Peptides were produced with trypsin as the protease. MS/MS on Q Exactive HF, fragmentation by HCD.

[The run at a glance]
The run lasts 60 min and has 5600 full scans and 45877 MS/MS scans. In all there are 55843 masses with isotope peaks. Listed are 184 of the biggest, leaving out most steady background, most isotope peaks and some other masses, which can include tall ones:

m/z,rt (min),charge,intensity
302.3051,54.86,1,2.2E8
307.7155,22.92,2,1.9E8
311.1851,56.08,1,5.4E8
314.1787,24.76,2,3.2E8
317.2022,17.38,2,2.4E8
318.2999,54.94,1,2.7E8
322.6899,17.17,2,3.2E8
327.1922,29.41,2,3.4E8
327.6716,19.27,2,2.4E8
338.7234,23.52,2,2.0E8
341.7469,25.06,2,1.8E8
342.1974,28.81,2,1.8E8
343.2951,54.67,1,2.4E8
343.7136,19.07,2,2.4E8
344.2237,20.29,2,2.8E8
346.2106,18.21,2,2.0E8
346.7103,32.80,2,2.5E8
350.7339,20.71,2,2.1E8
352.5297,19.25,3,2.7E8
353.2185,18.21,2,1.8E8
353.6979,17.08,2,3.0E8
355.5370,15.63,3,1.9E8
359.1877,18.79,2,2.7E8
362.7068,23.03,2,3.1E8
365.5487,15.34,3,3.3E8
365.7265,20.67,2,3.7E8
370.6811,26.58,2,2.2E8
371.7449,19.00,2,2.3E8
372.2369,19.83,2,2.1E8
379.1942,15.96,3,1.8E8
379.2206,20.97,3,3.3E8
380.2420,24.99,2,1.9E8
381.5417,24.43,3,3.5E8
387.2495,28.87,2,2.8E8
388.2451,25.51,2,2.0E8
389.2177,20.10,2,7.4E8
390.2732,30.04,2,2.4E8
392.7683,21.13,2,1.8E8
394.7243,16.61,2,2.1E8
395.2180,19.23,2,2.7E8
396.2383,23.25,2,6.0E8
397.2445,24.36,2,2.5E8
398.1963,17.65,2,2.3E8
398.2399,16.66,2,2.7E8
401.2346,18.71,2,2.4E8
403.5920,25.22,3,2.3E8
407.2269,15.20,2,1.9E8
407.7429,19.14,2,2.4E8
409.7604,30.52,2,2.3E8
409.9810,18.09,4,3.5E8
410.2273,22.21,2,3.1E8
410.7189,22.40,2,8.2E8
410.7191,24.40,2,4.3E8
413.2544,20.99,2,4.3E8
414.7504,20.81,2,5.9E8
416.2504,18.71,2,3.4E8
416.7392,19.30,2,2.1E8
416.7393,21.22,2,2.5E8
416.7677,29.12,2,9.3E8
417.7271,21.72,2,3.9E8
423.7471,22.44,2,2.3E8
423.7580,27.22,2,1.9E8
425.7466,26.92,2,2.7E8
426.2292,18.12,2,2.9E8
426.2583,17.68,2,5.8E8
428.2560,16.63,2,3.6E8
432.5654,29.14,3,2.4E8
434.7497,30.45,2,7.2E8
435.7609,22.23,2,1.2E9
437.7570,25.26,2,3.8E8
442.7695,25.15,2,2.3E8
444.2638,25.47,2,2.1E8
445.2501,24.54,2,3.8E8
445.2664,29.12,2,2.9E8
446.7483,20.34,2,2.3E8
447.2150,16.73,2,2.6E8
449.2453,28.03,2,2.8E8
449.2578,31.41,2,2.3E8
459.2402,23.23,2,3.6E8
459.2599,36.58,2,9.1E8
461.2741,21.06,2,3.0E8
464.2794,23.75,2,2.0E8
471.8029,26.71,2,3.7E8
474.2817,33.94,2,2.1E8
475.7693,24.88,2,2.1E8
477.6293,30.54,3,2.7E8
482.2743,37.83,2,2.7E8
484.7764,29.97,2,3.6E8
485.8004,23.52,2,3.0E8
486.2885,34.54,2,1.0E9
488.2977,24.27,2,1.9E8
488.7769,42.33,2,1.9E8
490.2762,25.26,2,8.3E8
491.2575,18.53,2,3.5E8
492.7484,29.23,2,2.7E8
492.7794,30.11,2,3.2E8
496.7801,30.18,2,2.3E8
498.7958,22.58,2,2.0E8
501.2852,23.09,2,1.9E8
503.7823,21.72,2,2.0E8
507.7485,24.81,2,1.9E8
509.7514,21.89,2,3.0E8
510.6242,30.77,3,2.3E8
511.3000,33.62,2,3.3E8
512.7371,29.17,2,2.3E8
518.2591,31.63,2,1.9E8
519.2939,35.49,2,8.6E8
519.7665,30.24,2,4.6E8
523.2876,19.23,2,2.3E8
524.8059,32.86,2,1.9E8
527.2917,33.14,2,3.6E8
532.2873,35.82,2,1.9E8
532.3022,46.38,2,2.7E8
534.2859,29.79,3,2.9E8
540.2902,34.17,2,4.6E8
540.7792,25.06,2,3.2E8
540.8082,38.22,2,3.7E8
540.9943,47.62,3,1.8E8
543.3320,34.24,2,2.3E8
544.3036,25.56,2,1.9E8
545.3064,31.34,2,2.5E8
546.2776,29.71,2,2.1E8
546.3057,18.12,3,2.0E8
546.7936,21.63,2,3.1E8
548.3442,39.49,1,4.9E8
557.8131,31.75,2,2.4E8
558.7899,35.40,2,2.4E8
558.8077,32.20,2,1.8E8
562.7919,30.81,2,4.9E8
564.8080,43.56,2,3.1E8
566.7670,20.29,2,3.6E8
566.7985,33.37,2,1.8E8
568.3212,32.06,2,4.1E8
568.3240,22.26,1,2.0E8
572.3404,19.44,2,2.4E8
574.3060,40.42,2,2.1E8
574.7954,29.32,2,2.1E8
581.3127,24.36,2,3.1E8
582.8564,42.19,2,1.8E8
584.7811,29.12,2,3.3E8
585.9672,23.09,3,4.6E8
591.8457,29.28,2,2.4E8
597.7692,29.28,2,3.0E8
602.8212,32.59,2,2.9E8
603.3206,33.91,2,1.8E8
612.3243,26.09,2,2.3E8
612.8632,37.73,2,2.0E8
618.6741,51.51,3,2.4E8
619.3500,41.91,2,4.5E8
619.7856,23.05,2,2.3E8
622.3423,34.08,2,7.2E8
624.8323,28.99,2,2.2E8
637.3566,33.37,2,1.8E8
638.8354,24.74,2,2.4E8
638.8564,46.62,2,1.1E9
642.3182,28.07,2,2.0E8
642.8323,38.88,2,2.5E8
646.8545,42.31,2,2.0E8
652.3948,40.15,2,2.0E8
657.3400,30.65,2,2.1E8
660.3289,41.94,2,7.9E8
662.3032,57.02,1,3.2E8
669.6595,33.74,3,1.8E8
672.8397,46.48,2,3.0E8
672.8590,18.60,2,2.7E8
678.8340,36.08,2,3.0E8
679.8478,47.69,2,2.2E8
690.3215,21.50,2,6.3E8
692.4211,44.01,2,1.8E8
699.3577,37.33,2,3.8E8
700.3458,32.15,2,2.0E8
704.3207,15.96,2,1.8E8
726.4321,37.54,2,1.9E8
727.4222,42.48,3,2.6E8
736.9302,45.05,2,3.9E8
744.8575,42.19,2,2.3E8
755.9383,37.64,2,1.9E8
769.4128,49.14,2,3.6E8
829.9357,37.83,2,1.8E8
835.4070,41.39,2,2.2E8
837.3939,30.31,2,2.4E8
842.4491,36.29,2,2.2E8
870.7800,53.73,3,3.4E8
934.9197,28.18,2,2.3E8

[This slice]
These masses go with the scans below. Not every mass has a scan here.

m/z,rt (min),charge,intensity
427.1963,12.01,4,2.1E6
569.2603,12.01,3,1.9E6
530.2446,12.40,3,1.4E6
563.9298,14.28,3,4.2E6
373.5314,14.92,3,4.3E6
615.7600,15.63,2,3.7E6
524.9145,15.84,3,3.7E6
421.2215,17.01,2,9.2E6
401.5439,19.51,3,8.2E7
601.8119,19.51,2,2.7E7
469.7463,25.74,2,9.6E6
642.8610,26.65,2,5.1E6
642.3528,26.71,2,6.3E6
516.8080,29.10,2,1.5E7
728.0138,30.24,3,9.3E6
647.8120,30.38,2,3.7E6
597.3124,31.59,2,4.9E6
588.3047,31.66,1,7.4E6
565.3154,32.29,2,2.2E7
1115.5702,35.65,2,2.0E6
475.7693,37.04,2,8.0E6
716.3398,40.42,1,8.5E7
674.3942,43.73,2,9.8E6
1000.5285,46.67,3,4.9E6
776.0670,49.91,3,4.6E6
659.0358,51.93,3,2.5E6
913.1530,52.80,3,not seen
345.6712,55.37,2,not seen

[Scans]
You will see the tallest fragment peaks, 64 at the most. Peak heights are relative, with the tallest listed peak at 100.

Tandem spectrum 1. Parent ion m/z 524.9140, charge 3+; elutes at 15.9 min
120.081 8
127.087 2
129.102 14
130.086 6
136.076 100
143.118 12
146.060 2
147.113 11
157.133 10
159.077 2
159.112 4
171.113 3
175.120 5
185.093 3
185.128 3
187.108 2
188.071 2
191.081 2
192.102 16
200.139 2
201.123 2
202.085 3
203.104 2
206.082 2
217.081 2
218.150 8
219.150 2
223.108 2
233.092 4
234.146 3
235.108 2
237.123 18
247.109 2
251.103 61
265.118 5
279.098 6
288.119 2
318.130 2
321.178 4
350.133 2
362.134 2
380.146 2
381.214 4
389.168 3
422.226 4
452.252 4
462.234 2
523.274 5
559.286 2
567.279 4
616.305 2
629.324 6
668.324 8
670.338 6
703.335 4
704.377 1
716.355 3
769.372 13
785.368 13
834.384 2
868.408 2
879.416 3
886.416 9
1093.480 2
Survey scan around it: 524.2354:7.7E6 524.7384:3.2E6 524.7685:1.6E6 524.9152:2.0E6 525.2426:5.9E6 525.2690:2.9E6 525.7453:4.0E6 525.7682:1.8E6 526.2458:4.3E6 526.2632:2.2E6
Peak annotations: {"157.13": "a2", "175.12": "y1", "703.34": "y7", "185.13": "b2", "223.11": "y4-NH3 2+", "559.29": "y5", "834.38": "y8", "616.31": "y6", "462.23": "y4", "1093.48": "y10"}
Assignment: AIASHC[Carbamidomethyl]VMSGPASER
Estimated confidence: probable
Probably mixed in: YTDFTTSSK (2+, m/z 525.24): y1 147.11, y2 234.15, b2 265.12, y3 321.18, b3 380.15, y4 422.23, y5 523.27, y7 785.37, y8 886.42

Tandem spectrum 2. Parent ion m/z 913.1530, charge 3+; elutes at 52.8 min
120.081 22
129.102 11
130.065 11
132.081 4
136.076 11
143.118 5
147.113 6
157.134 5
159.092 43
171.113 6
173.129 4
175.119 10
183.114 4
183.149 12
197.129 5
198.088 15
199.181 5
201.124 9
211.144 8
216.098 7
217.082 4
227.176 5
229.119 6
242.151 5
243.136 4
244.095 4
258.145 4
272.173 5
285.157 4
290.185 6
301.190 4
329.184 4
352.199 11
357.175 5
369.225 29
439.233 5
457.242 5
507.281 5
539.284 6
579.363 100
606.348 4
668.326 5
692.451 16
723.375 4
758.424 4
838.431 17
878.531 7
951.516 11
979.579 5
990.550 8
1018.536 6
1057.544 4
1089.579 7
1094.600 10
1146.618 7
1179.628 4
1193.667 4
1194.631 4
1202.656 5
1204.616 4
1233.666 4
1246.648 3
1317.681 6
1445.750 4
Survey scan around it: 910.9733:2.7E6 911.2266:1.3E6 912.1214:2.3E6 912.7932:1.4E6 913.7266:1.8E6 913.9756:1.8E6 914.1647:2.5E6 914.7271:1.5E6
Peak annotations: {"838.43": "y7", "129.10": "y1-H2O", "136.08": "imm. Y", "951.52": "y8", "201.12": "a2", "147.11": "y1", "229.12": "b2", "539.28": "y4", "1317.68": "b11", "668.33": "y5", "1179.63": "y10", "258.15": "y2-NH3", "758.42": "b6", "1246.65": "b10"}
Assignment: IDPYLRPLYDALQDILGLETYQK
Estimated confidence: probable

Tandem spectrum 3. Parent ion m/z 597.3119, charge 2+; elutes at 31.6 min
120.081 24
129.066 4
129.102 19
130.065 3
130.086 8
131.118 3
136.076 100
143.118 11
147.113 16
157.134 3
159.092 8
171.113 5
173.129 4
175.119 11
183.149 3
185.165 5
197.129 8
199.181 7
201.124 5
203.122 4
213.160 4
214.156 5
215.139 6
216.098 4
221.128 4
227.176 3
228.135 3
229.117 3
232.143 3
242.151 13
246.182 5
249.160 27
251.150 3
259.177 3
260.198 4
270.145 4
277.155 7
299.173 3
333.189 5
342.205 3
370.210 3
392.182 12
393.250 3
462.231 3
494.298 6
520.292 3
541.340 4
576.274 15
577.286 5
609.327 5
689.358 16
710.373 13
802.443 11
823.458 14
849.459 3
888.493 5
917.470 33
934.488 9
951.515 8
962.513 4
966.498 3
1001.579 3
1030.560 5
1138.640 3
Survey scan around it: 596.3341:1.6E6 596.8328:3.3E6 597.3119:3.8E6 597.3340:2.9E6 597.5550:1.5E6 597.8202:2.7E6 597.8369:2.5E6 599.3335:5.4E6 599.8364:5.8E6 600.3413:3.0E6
Peak annotations: {"136.08": "imm. Y", "917.47": "y8", "249.16": "a2", "689.36": "y6", "576.27": "y5", "392.18": "b3", "802.44": "y7", "175.12": "y1", "277.16": "b2", "199.18": "internal LL-CO", "333.19": "y3", "201.12": "internal LD-CO", "1030.56": "y9", "227.18": "internal LL", "228.14": "internal LN", "229.12": "internal LD", "462.23": "y4", "232.14": "y2", "342.21": "internal LDL"}
Assignment: YLDLLNETGR
Estimated confidence: confident

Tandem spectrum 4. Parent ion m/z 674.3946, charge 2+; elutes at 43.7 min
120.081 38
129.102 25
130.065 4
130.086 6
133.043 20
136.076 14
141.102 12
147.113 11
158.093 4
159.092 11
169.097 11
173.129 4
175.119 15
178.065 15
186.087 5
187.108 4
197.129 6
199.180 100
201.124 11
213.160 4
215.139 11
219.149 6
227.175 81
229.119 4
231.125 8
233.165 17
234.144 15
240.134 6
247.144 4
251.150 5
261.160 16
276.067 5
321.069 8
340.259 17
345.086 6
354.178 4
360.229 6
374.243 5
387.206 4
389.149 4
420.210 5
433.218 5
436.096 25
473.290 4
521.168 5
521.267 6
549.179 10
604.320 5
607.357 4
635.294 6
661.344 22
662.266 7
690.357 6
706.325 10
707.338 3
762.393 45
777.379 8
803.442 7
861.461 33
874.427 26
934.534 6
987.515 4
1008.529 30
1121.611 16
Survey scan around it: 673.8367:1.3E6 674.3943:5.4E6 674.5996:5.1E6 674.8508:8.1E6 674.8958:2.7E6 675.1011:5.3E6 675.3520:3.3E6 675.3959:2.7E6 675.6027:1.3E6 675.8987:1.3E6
Peak annotations: {"199.18": "a2", "227.18": "b2", "762.39": "y7", "120.08": "imm. F", "861.46": "y8", "1008.53": "y9", "661.34": "y6", "340.26": "b3", "233.17": "internal LF-CO", "261.16": "internal LF", "1121.61": "y10", "175.12": "y1", "201.12": "internal VT", "360.23": "internal LFV", "219.15": "internal FV-CO", "374.24": "internal LLF", "604.32": "y5", "186.09": "internal AN", "173.13": "internal VT-CO", "247.14": "internal FV", "158.09": "y1-NH3"}
Assignment: LLLFVTGMANIR
Estimated confidence: confident
Probably mixed in: LIC[Carbamidomethyl]C[Carbamidomethyl]DILDVLDKHLIPAANTGESK (4+, m/z 674.60): y1 147.11, y2 234.14, b3 387.21, y4 420.21, b5 662.27, y8 777.38, y9 874.43, y10 987.52

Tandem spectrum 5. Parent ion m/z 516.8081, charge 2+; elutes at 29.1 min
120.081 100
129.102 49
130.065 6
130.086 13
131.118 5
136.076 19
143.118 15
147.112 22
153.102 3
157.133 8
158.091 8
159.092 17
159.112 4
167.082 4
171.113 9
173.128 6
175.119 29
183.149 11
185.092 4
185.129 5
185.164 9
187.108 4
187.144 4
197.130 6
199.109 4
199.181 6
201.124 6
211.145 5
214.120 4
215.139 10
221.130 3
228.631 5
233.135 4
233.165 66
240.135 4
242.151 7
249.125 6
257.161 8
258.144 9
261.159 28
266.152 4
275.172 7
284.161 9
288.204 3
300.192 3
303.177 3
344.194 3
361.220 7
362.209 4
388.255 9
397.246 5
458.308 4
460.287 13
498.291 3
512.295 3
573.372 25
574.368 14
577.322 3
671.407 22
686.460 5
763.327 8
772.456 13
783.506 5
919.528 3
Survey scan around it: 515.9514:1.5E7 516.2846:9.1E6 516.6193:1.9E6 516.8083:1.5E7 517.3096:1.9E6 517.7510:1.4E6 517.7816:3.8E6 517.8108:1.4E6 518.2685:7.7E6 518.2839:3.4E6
Peak annotations: {"120.08": "imm. F", "233.17": "a2", "129.10": "y1-H2O", "261.16": "b2", "671.41": "y6", "147.11": "y1", "772.46": "y7", "130.09": "y1-NH3", "284.16": "internal PSV", "258.14": "y2-NH3", "388.26": "y3", "171.11": "internal TP-CO", "257.16": "y2-H2O", "275.17": "y2", "242.15": "internal LQ", "249.13": "internal FT", "397.25": "internal PSVL", "185.09": "internal PS", "159.11": "internal SV-CO", "187.11": "internal SV", "266.15": "internal PSV-H2O", "167.08": "internal PS-H2O", "362.21": "b3", "199.11": "internal TP", "919.53": "y8", "221.13": "internal FT-CO", "300.19": "internal SVL", "344.19": "b3-H2O"}
Assignment: LFTPSVLQK
Estimated confidence: confident

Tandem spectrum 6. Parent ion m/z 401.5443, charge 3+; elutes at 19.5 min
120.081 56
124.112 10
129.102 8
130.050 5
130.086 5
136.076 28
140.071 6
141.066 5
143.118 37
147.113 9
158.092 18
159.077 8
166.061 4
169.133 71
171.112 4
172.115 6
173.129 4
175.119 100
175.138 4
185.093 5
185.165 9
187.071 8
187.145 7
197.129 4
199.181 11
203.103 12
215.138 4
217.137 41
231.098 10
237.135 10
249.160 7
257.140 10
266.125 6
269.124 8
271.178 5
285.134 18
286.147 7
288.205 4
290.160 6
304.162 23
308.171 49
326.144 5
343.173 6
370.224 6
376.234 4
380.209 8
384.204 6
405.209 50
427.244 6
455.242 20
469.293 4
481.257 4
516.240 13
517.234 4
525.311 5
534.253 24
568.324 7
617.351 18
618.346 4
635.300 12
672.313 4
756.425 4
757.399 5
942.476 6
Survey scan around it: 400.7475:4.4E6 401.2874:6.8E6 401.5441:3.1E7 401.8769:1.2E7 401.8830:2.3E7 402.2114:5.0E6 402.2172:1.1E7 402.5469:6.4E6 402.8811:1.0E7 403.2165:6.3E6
Peak annotations: {"175.12": "y1", "120.08": "imm. F", "405.21": "y3", "308.17": "b3", "143.12": "a2", "534.25": "y4", "304.16": "y2", "455.24": "b4", "285.13": "internal HF", "158.09": "y1-NH3", "516.24": "y4-H2O", "203.10": "internal TE-CO", "635.30": "y5", "237.14": "internal VH", "231.10": "internal TE", "257.14": "internal HF-CO", "568.32": "b5", "187.15": "internal IT-CO", "427.24": "a4", "384.20": "internal VHF", "290.16": "b3-H2O", "197.13": "internal IT-H2O", "215.14": "internal IT", "171.11": "b2"}
Assignment: AVHFITETER
Estimated confidence: confident

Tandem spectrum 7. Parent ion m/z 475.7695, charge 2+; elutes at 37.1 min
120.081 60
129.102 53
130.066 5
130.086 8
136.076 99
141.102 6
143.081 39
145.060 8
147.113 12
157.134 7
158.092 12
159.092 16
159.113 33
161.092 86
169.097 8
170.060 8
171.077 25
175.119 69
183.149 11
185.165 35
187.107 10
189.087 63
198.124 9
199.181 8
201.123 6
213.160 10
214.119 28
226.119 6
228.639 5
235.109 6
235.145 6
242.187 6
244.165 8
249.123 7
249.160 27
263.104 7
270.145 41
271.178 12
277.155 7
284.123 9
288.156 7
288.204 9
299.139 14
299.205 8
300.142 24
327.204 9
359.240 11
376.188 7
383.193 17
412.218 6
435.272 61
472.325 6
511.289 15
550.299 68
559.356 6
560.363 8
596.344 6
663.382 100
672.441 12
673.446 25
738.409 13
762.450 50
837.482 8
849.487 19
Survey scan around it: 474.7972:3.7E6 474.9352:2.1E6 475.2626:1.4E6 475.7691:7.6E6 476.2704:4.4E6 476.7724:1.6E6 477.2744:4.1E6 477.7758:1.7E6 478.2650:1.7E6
Peak annotations: {"663.38": "y5", "161.09": "a2", "175.12": "y1", "550.30": "y4", "189.09": "b2", "435.27": "y3", "120.08": "imm. F", "762.45": "y6", "270.15": "b3-H2O", "185.17": "internal VI-CO", "159.11": "internal SV-CO", "171.08": "b2-H2O", "849.49": "y7", "158.09": "y1-NH3", "271.18": "y2-NH3", "213.16": "internal VI", "187.11": "internal SV", "288.20": "y2", "169.10": "internal SV-H2O", "288.16": "b3", "376.19": "internal IDF", "263.10": "internal DF", "235.11": "internal DF-CO"}
Assignment: TSVIDFLR
Estimated confidence: confident

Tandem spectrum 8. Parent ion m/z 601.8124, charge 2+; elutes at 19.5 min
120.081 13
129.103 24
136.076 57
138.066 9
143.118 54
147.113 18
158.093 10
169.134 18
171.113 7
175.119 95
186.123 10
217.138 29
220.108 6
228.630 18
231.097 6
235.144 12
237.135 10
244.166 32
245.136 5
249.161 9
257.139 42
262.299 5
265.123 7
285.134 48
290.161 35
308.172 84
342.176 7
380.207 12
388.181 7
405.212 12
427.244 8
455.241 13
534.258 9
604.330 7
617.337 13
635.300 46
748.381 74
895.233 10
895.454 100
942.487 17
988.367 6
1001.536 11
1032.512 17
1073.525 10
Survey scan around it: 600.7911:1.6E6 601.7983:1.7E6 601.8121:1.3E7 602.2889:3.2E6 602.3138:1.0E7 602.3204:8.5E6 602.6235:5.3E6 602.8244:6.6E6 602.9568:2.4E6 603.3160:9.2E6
Same neutral mass as scan 6, in a different charge state and at about the same time. Recurring here: that scan's b2, b3, b4, y1, y3, y4 and y5.
Peak annotations: {"895.45": "y7", "175.12": "y1", "308.17": "b3", "748.38": "y6", "143.12": "a2", "285.13": "internal HF", "635.30": "y5", "257.14": "internal HF-CO", "290.16": "b3-H2O", "1032.51": "y8", "120.08": "imm. F", "455.24": "b4", "405.21": "y3", "237.14": "internal VH", "158.09": "y1-NH3", "534.26": "y4", "427.24": "a4", "388.18": "y3-NH3", "171.11": "b2", "231.10": "internal TE"}
Assignment: AVHFITETER
Estimated confidence: confident

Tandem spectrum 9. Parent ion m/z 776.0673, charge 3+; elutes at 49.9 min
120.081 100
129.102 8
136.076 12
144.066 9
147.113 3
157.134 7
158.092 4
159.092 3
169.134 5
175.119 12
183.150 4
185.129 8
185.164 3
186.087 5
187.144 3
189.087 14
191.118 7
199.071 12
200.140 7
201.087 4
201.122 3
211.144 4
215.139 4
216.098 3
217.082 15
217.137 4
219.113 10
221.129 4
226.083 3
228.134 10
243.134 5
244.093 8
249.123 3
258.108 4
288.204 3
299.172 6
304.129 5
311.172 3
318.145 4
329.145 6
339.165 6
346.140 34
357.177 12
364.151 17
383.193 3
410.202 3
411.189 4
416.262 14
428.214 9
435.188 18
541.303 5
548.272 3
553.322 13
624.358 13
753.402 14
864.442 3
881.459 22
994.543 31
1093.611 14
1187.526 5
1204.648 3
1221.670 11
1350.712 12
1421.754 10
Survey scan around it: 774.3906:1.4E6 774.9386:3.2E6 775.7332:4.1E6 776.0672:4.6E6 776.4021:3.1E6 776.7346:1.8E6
Peak annotations: {"120.08": "imm. F", "346.14": "b3-H2O", "994.54": "y9", "881.46": "y8", "435.19": "b4", "364.15": "b3", "217.08": "b2", "753.40": "y7", "189.09": "a2", "416.26": "y4", "1093.61": "y10", "624.36": "y6", "553.32": "y5", "357.18": "internal LEN", "175.12": "y1", "1350.71": "y12", "199.07": "b2-H2O", "1221.67": "y11", "228.13": "internal NL", "1421.75": "y13", "219.11": "internal FA", "428.21": "internal ALEN", "244.09": "internal EN", "185.13": "internal AL", "157.13": "internal AL-CO", "200.14": "internal NL-CO", "191.12": "internal FA-CO", "329.15": "internal AEQ", "299.17": "internal NLA", "339.17": "internal LEN-H2O", "243.13": "internal LE", "158.09": "y1-NH3", "215.14": "internal LE-CO", "258.11": "internal EQ", "201.09": "internal AE", "221.13": "internal TF-CO", "288.20": "y2", "226.08": "internal EN-H2O", "548.27": "b5", "1204.65": "y11-NH3", "249.12": "internal TF", "216.10": "internal EN-CO"}
Assignment: DTFALENLAEQVLQEAHGALR with an M+1 precursor
Estimated confidence: confident

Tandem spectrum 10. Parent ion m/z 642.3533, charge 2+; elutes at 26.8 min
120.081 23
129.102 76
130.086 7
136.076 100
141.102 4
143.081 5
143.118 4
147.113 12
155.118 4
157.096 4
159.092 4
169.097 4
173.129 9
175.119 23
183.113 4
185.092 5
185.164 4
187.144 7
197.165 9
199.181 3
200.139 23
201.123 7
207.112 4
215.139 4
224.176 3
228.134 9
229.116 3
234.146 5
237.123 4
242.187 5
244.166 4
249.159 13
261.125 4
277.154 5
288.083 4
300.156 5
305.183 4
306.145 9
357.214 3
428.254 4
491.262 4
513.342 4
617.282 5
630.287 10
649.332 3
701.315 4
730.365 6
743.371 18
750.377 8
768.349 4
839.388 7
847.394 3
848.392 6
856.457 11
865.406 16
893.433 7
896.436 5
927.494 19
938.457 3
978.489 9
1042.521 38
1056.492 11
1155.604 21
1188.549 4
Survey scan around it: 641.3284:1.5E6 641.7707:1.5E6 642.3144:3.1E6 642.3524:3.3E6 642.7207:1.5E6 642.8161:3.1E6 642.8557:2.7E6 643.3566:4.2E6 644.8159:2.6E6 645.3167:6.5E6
Peak annotations: {"136.08": "imm. Y", "1042.52": "y8", "175.12": "y1", "1155.60": "y9", "927.49": "y7", "743.37": "y5", "856.46": "y6", "630.29": "y4", "300.16": "internal LDA", "242.19": "b2", "428.25": "b4", "224.18": "b2-H2O", "357.21": "b3"}
Assignment: KLDAIIYYER
Estimated confidence: confident

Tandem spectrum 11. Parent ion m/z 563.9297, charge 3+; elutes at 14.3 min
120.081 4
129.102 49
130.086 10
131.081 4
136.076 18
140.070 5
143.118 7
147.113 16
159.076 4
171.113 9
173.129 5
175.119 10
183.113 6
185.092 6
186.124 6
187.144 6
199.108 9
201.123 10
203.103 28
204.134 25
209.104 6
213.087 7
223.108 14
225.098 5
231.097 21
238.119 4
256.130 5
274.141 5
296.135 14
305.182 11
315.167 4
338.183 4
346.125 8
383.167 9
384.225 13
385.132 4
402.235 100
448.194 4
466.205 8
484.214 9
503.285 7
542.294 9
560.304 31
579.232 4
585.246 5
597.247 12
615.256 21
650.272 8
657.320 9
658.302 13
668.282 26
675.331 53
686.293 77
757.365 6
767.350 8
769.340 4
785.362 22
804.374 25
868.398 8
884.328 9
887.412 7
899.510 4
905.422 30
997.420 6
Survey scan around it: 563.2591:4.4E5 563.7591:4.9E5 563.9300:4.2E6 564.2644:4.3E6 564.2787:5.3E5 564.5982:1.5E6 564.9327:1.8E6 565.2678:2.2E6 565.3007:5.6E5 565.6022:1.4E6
Peak annotations: {"402.24": "y4", "686.29": "b7", "675.33": "y7", "129.10": "y1-H2O", "560.30": "y6", "905.42": "y9", "203.10": "internal TE-CO", "668.28": "b7-H2O", "204.13": "y2", "804.37": "y8", "785.36": "b8", "615.26": "b6", "231.10": "internal TE", "147.11": "y1", "296.14": "b3", "384.23": "y4-H2O", "658.30": "y7-NH3", "597.25": "b6-H2O", "305.18": "y3", "130.09": "y1-NH3", "201.12": "internal VT", "171.11": "internal AV", "657.32": "y7-H2O", "383.17": "b4", "542.29": "y6-H2O", "199.11": "internal TP", "484.21": "b5", "346.13": "internal TED", "466.21": "b5-H2O", "767.35": "b8-H2O", "868.40": "b9-H2O", "887.41": "y9-H2O", "213.09": "internal TE-H2O", "503.29": "y5", "143.12": "internal AV-CO", "183.11": "internal VT-H2O", "757.37": "a8", "186.12": "y2-H2O", "256.13": "internal GTP", "585.25": "b12-H2O 2+", "225.10": "internal HS", "173.13": "internal VT-CO", "238.12": "internal GTP-H2O", "159.08": "b2", "131.08": "a2"}
Assignment: TGHSTMAVTEDGTPTGK
Estimated confidence: confident

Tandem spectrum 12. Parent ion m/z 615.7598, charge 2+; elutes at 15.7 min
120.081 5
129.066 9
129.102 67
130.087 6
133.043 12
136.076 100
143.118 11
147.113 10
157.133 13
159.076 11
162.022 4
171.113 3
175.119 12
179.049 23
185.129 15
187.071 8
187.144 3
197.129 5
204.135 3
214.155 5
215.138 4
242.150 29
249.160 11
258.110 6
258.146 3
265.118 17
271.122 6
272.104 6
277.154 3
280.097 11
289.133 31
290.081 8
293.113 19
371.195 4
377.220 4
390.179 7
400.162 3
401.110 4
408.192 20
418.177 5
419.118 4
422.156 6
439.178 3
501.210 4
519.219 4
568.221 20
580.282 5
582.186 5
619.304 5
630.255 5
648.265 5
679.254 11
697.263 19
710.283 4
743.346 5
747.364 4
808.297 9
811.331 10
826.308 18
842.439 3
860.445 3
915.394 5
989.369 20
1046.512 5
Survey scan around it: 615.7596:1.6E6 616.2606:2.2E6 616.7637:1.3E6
Peak annotations: {"136.08": "imm. Y", "289.13": "internal C[Carbamidomethyl]K", "242.15": "b3", "179.05": "y1", "568.22": "y4", "989.37": "y7", "408.19": "y3", "293.11": "internal YE", "697.26": "y5", "826.31": "y6", "265.12": "internal YE-CO", "133.04": "imm. C(cam)", "143.12": "internal GI-CO", "249.16": "internal IY-CO", "679.25": "y5-H2O", "280.10": "y2", "129.07": "b2", "808.30": "y6-H2O", "290.08": "internal EC[Carbamidomethyl]", "390.18": "y3-H2O", "422.16": "internal YEE", "214.16": "a3", "418.18": "internal EC[Carbamidomethyl]K", "582.19": "internal YEEC[Carbamidomethyl]", "519.22": "internal EC[Carbamidomethyl]KT", "400.16": "internal EC[Carbamidomethyl]K-H2O", "277.15": "internal IY", "171.11": "internal GI"}
Assignment: AGIYEEC[Carbamidomethyl]KTC[Carbamidomethyl]
Estimated confidence: confident

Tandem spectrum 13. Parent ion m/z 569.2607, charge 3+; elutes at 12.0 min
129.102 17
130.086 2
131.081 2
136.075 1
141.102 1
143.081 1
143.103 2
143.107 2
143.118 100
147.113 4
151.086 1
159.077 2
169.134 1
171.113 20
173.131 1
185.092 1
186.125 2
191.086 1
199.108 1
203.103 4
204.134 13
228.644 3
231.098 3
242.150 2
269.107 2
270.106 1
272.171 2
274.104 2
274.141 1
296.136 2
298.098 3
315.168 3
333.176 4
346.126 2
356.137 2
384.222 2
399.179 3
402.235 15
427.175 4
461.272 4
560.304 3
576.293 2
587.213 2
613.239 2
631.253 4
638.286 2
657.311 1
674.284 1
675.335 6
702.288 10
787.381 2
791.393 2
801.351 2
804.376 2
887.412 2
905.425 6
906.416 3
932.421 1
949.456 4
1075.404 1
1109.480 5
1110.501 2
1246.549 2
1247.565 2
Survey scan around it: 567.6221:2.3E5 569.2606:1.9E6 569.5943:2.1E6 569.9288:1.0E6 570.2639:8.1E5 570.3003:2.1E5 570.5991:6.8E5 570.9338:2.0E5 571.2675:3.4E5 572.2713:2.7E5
Against scan 11, the neutral mass is about 15.99 Da heavier. Recurring here: scan 11's b3, y1, y2, y4, y6, y7, y8 and y9. Shifted by that mass: that scan's b6 to 631.25, b7 to 702.29, b8 to 801.35.
Peak annotations: {"129.10": "y1-H2O", "402.24": "y4", "204.13": "y2", "702.29": "b7", "675.34": "y7", "905.43": "y9", "147.11": "y1", "631.25": "b6", "560.30": "y6", "130.09": "y1-NH3", "804.38": "y8", "296.14": "b3", "638.29": "b7-CH4SO", "186.13": "y2-H2O", "131.08": "a2", "887.41": "y9-H2O", "801.35": "b8", "159.08": "b2", "346.13": "internal TED", "613.24": "b6-H2O", "384.22": "y4-H2O", "274.10": "internal DGT"}
Assignment: TGHSTM[Oxidation]AVTEDGTPTGK
Estimated confidence: confident

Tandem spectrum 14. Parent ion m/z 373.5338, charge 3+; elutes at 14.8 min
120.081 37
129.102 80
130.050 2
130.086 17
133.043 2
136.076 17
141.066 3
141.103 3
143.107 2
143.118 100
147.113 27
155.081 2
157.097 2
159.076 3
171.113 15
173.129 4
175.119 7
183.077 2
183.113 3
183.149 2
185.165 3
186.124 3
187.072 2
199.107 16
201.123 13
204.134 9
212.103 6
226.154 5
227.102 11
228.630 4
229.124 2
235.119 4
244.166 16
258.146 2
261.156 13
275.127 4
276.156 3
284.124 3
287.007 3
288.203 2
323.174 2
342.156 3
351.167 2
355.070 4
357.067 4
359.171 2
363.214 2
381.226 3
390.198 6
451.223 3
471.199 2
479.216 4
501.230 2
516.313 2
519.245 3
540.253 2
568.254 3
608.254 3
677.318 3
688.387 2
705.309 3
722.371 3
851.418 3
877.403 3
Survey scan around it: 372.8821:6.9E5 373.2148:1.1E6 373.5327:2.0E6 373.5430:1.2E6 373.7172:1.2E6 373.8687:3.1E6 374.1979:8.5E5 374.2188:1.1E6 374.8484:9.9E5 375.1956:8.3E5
Peak annotations: {"129.10": "y1-H2O", "120.08": "imm. F", "147.11": "y1", "130.09": "y1-NH3", "261.16": "y3", "204.13": "y2", "390.20": "y4", "186.12": "y2-H2O", "519.25": "y5", "877.40": "y8", "359.17": "internal PNF", "501.23": "y5-H2O"}
Assignment: IKPNFEEGGK
Estimated confidence: probable

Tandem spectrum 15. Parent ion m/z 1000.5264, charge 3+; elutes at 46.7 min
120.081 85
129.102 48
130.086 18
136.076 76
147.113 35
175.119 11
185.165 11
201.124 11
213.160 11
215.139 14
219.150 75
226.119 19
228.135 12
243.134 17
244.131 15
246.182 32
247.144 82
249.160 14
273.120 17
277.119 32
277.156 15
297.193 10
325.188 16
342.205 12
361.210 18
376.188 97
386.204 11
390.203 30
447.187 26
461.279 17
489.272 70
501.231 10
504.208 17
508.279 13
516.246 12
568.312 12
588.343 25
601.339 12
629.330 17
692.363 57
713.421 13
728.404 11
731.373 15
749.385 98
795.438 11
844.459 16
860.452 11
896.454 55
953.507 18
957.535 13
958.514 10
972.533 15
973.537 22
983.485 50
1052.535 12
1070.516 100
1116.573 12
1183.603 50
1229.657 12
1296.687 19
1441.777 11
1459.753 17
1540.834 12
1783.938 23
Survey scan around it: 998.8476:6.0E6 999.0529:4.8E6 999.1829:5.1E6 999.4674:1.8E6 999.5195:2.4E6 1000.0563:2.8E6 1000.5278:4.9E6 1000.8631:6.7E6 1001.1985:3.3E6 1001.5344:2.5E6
Peak annotations: {"1070.52": "y10", "749.39": "y7", "376.19": "b3", "120.08": "imm. F", "247.14": "b2", "136.08": "imm. Y", "219.15": "a2", "489.27": "b4", "692.36": "y6", "896.45": "y8", "983.49": "y9", "1183.60": "y11", "129.10": "y1-H2O", "147.11": "y1", "246.18": "y2", "277.12": "internal FE", "390.20": "internal FEL", "447.19": "internal PSFD", "588.34": "b5", "1783.94": "y17", "973.54": "b9", "1296.69": "y12", "226.12": "internal PAG", "361.21": "y3", "130.09": "y1-NH3", "243.13": "internal EL", "461.28": "a4", "273.12": "internal SAN", "1459.75": "y13", "325.19": "internal PAGV", "731.37": "y7-H2O", "277.16": "internal YL", "244.13": "internal DK", "249.16": "internal YL-CO", "215.14": "internal EL-CO", "508.28": "y4", "342.21": "internal ELV", "601.34": "internal PAGVYL", "228.14": "internal NI", "1540.83": "b15", "1441.78": "b14", "728.40": "b7-H2O", "185.17": "internal LV-CO", "213.16": "internal LV", "386.20": "internal SANI", "860.45": "b8", "201.12": "internal LS", "297.19": "internal KPA"}
Assignment: VFELVSANIDKPAGVYLLSSFGPSFDVK
Estimated confidence: confident

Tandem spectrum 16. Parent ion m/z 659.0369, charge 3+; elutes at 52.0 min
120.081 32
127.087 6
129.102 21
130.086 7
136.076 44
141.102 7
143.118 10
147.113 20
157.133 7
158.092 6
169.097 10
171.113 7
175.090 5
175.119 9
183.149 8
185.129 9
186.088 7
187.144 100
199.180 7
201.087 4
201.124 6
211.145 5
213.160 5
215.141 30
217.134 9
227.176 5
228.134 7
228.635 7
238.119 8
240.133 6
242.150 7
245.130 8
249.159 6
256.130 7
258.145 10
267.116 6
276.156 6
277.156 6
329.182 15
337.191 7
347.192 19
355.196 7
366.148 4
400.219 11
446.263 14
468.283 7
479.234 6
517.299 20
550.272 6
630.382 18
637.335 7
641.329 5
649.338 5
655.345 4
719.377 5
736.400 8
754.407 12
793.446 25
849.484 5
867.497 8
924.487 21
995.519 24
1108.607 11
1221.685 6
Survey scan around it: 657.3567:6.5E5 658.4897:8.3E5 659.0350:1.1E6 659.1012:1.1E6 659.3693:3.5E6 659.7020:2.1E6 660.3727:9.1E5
Peak annotations: {"187.14": "a2", "136.08": "imm. Y", "215.14": "b2", "793.45": "y7", "995.52": "y9", "924.49": "y8", "129.10": "y1-H2O", "517.30": "y5", "147.11": "y1", "347.19": "y3", "630.38": "y6", "329.18": "b3", "446.26": "y4", "754.41": "b8", "1108.61": "y10", "400.22": "b4", "169.10": "internal AP", "143.12": "internal AV-CO", "258.15": "y2-H2O", "185.13": "internal LA", "736.40": "b8-H2O", "238.12": "internal PAS-H2O", "867.50": "b9", "157.13": "internal LA-CO", "130.09": "y1-NH3", "199.18": "internal LL-CO", "228.13": "internal IN", "355.20": "internal PASV", "141.10": "internal AP-CO", "186.09": "internal NA", "256.13": "internal PAS", "171.11": "internal AV", "637.34": "b7-H2O", "242.15": "internal AVA", "468.28": "internal PASVL", "479.23": "internal LAMY", "249.16": "internal YI-CO", "276.16": "y2", "277.16": "internal YI", "240.13": "internal APA", "158.09": "internal NA-CO", "1221.69": "y11", "849.48": "b9-H2O", "227.18": "internal LL", "213.16": "internal VL", "655.35": "b7", "201.09": "internal AE", "366.15": "internal AMY"}
Assignment: TINAPASVLLAMYIAVAEK
Estimated confidence: confident

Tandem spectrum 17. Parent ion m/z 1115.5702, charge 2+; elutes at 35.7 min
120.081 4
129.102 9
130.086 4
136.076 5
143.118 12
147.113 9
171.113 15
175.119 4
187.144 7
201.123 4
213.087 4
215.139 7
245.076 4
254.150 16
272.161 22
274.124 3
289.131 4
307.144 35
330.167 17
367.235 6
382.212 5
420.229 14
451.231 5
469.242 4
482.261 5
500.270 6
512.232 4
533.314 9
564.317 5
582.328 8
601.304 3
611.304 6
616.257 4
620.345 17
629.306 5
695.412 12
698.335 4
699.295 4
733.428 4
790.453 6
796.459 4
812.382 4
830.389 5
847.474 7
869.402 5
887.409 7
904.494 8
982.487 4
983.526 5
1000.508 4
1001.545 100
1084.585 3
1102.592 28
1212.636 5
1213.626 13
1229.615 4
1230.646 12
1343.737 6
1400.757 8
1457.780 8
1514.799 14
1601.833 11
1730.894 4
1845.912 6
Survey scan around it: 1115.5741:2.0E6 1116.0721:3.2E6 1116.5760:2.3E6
Peak annotations: {"1001.55": "y10", "307.14": "y2", "1102.59": "y11", "272.16": "b3", "330.17": "internal TLD", "254.15": "b3-H2O", "171.11": "b2", "1514.80": "y16", "1213.63": "y12-NH3", "1230.65": "y12", "143.12": "a2", "1601.83": "y17", "147.11": "y1", "129.10": "y1-H2O", "904.49": "y9", "1457.78": "y15", "1400.76": "y14", "187.14": "internal TL-CO", "215.14": "internal TL", "847.47": "y8", "887.41": "b10", "367.24": "b4-H2O", "611.30": "b6-H2O", "500.27": "b5", "1845.91": "y19", "790.45": "y7", "1343.74": "y13", "983.53": "y10-H2O", "869.40": "b10-H2O", "482.26": "b5-H2O", "1212.64": "y12-H2O", "830.39": "b9", "812.38": "b9-H2O", "130.09": "y1-NH3", "245.08": "internal DE", "982.49": "b11-H2O", "201.12": "internal VT", "289.13": "y2-H2O", "698.34": "b7-H2O", "1084.59": "y11-H2O"}
Assignment: AVTLDESGGGLQTPGGALSLVC[Carbamidomethyl]K
Estimated confidence: confident

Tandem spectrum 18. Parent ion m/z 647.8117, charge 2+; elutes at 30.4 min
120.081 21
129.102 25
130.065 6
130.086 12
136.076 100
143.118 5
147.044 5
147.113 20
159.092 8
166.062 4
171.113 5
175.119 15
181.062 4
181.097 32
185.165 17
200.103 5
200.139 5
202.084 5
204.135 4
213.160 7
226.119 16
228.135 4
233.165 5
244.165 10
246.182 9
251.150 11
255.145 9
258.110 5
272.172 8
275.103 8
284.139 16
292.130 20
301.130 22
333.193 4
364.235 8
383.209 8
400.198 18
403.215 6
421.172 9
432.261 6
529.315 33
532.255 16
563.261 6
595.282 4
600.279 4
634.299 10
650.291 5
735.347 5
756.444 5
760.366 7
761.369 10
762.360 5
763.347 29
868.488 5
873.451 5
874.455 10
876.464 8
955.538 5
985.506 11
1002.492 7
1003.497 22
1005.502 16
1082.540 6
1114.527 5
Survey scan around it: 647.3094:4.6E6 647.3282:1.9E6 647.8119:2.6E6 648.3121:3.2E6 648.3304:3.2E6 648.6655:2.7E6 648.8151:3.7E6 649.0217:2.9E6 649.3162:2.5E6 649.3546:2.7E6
Peak annotations: {"136.08": "imm. Y", "1003.50": "y8 isotope", "292.13": "b2", "532.26": "y4", "175.12": "y1", "874.46": "y7 isotope", "761.37": "y6 isotope", "255.15": "y2-NH3", "421.17": "b3", "272.17": "y2", "275.10": "b2-NH3", "1002.49": "y8", "760.37": "y6", "403.22": "y3", "873.45": "y7"}
Assignment: YQELLDEMPR with an M+1 precursor
Estimated confidence: confident

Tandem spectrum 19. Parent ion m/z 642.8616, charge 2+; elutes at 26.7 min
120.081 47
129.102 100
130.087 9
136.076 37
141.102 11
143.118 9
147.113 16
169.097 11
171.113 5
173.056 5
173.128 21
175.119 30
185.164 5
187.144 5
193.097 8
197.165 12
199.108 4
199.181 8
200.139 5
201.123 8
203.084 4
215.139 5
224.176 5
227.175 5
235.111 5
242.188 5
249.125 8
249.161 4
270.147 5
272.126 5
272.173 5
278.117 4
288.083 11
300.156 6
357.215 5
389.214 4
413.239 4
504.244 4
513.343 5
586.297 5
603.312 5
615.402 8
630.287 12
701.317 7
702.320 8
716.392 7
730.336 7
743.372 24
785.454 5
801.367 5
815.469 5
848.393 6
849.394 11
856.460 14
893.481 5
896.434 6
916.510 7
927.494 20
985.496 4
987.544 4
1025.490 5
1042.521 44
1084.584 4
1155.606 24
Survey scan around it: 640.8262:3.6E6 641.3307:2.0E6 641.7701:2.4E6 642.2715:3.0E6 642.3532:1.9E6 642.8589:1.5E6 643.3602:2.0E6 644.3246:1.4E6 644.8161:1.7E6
Peak annotations: {"1042.52": "y8", "136.08": "imm. Y", "175.12": "y1", "743.37": "y5", "1155.61": "y9", "927.49": "y7", "856.46": "y6", "630.29": "y4", "300.16": "internal LDA", "224.18": "b2-H2O", "357.22": "b3", "242.19": "b2", "1025.49": "y8-NH3", "413.24": "internal LDAI"}
Assignment: KLDAIIYYER with an M+1 precursor
Estimated confidence: probable

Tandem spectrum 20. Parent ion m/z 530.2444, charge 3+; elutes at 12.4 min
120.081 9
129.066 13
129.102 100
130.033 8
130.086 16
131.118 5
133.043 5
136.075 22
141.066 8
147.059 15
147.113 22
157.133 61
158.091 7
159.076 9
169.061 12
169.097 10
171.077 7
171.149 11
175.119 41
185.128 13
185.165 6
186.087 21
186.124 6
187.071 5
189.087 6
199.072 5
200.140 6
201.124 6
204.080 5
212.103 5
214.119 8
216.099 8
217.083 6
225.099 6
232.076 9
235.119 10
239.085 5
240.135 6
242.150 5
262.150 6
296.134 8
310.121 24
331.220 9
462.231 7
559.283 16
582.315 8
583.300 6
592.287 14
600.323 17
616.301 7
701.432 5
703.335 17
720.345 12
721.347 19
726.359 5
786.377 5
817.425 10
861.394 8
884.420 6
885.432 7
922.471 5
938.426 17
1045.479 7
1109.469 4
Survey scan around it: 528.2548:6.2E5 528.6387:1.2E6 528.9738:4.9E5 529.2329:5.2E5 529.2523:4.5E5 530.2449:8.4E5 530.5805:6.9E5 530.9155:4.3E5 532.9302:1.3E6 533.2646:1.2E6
Relative to scan 1, the neutral mass is about 15.99 Da heavier. The peaks in common include scan 1's b2, y1, y4, y5, y6 and y7. Shifted by that mass: that scan's y10 to 1109.47.
Peak annotations: {"157.13": "a2", "175.12": "y1", "721.35": "b7-H2O", "703.34": "y7", "559.28": "y5", "185.13": "b2", "296.13": "internal ASH", "1045.48": "y10-CH4SO", "158.09": "y1-NH3", "616.30": "y6", "462.23": "y4", "786.38": "y8-CH4SO", "133.04": "imm. C(cam)", "1109.47": "y10"}
Assignment: AIASHC[Carbamidomethyl]VM[Oxidation]SGPASER
Estimated confidence: confident

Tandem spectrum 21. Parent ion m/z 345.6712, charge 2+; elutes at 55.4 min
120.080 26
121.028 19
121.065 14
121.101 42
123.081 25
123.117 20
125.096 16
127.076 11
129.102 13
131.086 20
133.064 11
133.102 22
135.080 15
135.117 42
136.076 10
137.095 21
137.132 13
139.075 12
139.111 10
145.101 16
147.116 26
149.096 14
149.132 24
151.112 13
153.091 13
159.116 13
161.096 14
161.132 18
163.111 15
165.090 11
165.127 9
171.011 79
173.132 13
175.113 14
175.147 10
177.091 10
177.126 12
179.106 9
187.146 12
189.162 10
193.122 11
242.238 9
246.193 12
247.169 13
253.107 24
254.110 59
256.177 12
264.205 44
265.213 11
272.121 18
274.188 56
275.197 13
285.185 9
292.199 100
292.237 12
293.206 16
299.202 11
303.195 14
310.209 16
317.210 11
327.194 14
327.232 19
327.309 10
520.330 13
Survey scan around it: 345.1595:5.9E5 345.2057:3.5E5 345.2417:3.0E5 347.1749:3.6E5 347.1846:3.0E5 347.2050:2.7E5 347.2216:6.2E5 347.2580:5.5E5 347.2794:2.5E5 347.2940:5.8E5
Peak annotations: {"274.19": "y2", "256.18": "y2-H2O"}
Assignment: GGAC[Carbamidomethyl]AVR
Estimated confidence: possible

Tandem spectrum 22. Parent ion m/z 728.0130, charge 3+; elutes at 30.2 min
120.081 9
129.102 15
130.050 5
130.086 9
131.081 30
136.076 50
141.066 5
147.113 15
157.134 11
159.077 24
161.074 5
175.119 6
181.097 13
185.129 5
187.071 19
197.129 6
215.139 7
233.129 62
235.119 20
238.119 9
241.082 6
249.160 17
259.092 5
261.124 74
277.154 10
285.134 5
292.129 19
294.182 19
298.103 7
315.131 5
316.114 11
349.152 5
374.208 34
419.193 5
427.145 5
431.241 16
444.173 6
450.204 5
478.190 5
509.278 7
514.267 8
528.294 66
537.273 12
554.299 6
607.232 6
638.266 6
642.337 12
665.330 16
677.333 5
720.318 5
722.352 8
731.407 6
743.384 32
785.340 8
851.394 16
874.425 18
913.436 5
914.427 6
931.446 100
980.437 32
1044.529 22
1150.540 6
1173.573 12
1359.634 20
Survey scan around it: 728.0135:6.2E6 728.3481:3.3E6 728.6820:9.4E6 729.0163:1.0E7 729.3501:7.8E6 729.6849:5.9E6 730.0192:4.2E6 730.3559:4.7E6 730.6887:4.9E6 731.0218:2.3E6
Peak annotations: {"931.45": "y8", "261.12": "internal PY", "528.29": "y4", "233.13": "internal PY-CO", "136.08": "imm. Y", "374.21": "internal PYI", "743.38": "y6", "131.08": "a2", "159.08": "b2", "1044.53": "y9", "1359.63": "y12", "235.12": "internal PH", "294.18": "y2", "292.13": "internal YQ", "187.07": "internal GE", "874.43": "y7", "431.24": "y3", "665.33": "internal PYIYQ", "147.11": "y1", "129.10": "y1-H2O", "642.34": "y5", "537.27": "internal PYIY", "1173.57": "y10", "316.11": "internal GEE", "277.15": "y2-NH3", "120.08": "imm. F", "238.12": "b3-H2O", "130.09": "y1-NH3", "722.35": "internal PYIYQG", "514.27": "b5-H2O", "298.10": "internal GEE-H2O", "914.43": "y8-NH3", "444.17": "internal QGEE", "241.08": "internal EE-H2O", "677.33": "b6-H2O", "259.09": "internal EE", "349.15": "internal YQG", "913.44": "y8-H2O", "419.19": "b4", "141.07": "b2-H2O", "478.19": "internal YQGE", "315.13": "internal QGE", "285.13": "internal HF"}
Assignment: GTPYIYQGEEIGMTNPHFK
Estimated confidence: confident

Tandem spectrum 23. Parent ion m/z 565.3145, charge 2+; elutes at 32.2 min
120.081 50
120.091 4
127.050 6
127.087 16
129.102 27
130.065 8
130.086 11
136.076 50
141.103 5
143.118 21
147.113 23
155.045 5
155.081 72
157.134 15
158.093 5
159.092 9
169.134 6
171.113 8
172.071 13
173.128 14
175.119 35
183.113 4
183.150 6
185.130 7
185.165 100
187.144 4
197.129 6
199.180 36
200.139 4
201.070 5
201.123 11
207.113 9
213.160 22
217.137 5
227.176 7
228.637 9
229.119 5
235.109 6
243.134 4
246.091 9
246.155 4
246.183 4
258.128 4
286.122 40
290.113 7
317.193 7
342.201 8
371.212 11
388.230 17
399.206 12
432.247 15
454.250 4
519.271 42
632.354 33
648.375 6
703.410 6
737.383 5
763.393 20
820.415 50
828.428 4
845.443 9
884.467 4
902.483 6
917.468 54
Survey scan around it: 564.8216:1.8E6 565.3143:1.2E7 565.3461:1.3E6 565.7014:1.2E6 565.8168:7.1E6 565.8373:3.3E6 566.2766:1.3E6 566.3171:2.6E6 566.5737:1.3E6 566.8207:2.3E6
Peak annotations: {"185.17": "a2", "917.47": "y9", "820.42": "y8", "519.27": "y5", "286.12": "internal PGM", "175.12": "y1", "632.35": "y6", "213.16": "b2", "763.39": "y7", "388.23": "y4", "399.21": "internal PGML", "317.19": "y3", "158.09": "y1-NH3", "246.16": "y2", "884.47": "b9"}
Assignment: IVPGMLMAAAR
Estimated confidence: confident

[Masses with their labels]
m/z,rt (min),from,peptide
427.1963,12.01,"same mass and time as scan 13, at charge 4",TGHSTM[Oxidation]AVTEDGTPTGK
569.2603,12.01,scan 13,TGHSTM[Oxidation]AVTEDGTPTGK
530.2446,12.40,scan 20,AIASHC[Carbamidomethyl]VM[Oxidation]SGPASER
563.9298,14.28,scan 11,TGHSTMAVTEDGTPTGK
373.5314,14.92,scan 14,IKPNFEEGGK
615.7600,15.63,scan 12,AGIYEEC[Carbamidomethyl]KTC[Carbamidomethyl]
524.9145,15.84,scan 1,AIASHC[Carbamidomethyl]VMSGPASER
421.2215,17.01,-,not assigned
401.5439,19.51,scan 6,AVHFITETER
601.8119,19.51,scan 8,AVHFITETER
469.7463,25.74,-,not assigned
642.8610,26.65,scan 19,KLDAIIYYER with an M+1 precursor
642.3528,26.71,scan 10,KLDAIIYYER
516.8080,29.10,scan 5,LFTPSVLQK
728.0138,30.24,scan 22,GTPYIYQGEEIGMTNPHFK
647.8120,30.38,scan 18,YQELLDEMPR with an M+1 precursor
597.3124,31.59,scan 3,YLDLLNETGR
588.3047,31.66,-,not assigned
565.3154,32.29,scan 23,IVPGMLMAAAR
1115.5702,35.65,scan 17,AVTLDESGGGLQTPGGALSLVC[Carbamidomethyl]K
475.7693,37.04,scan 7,TSVIDFLR
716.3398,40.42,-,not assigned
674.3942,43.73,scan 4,LLLFVTGMANIR
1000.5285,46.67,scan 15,VFELVSANIDKPAGVYLLSSFGPSFDVK
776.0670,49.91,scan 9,DTFALENLAEQVLQEAHGALR with an M+1 precursor
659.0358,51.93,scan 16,TINAPASVLLAMYIAVAEK
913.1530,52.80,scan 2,IDPYLRPLYDALQDILGLETYQK
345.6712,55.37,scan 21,GGAC[Carbamidomethyl]AVR (uncertain)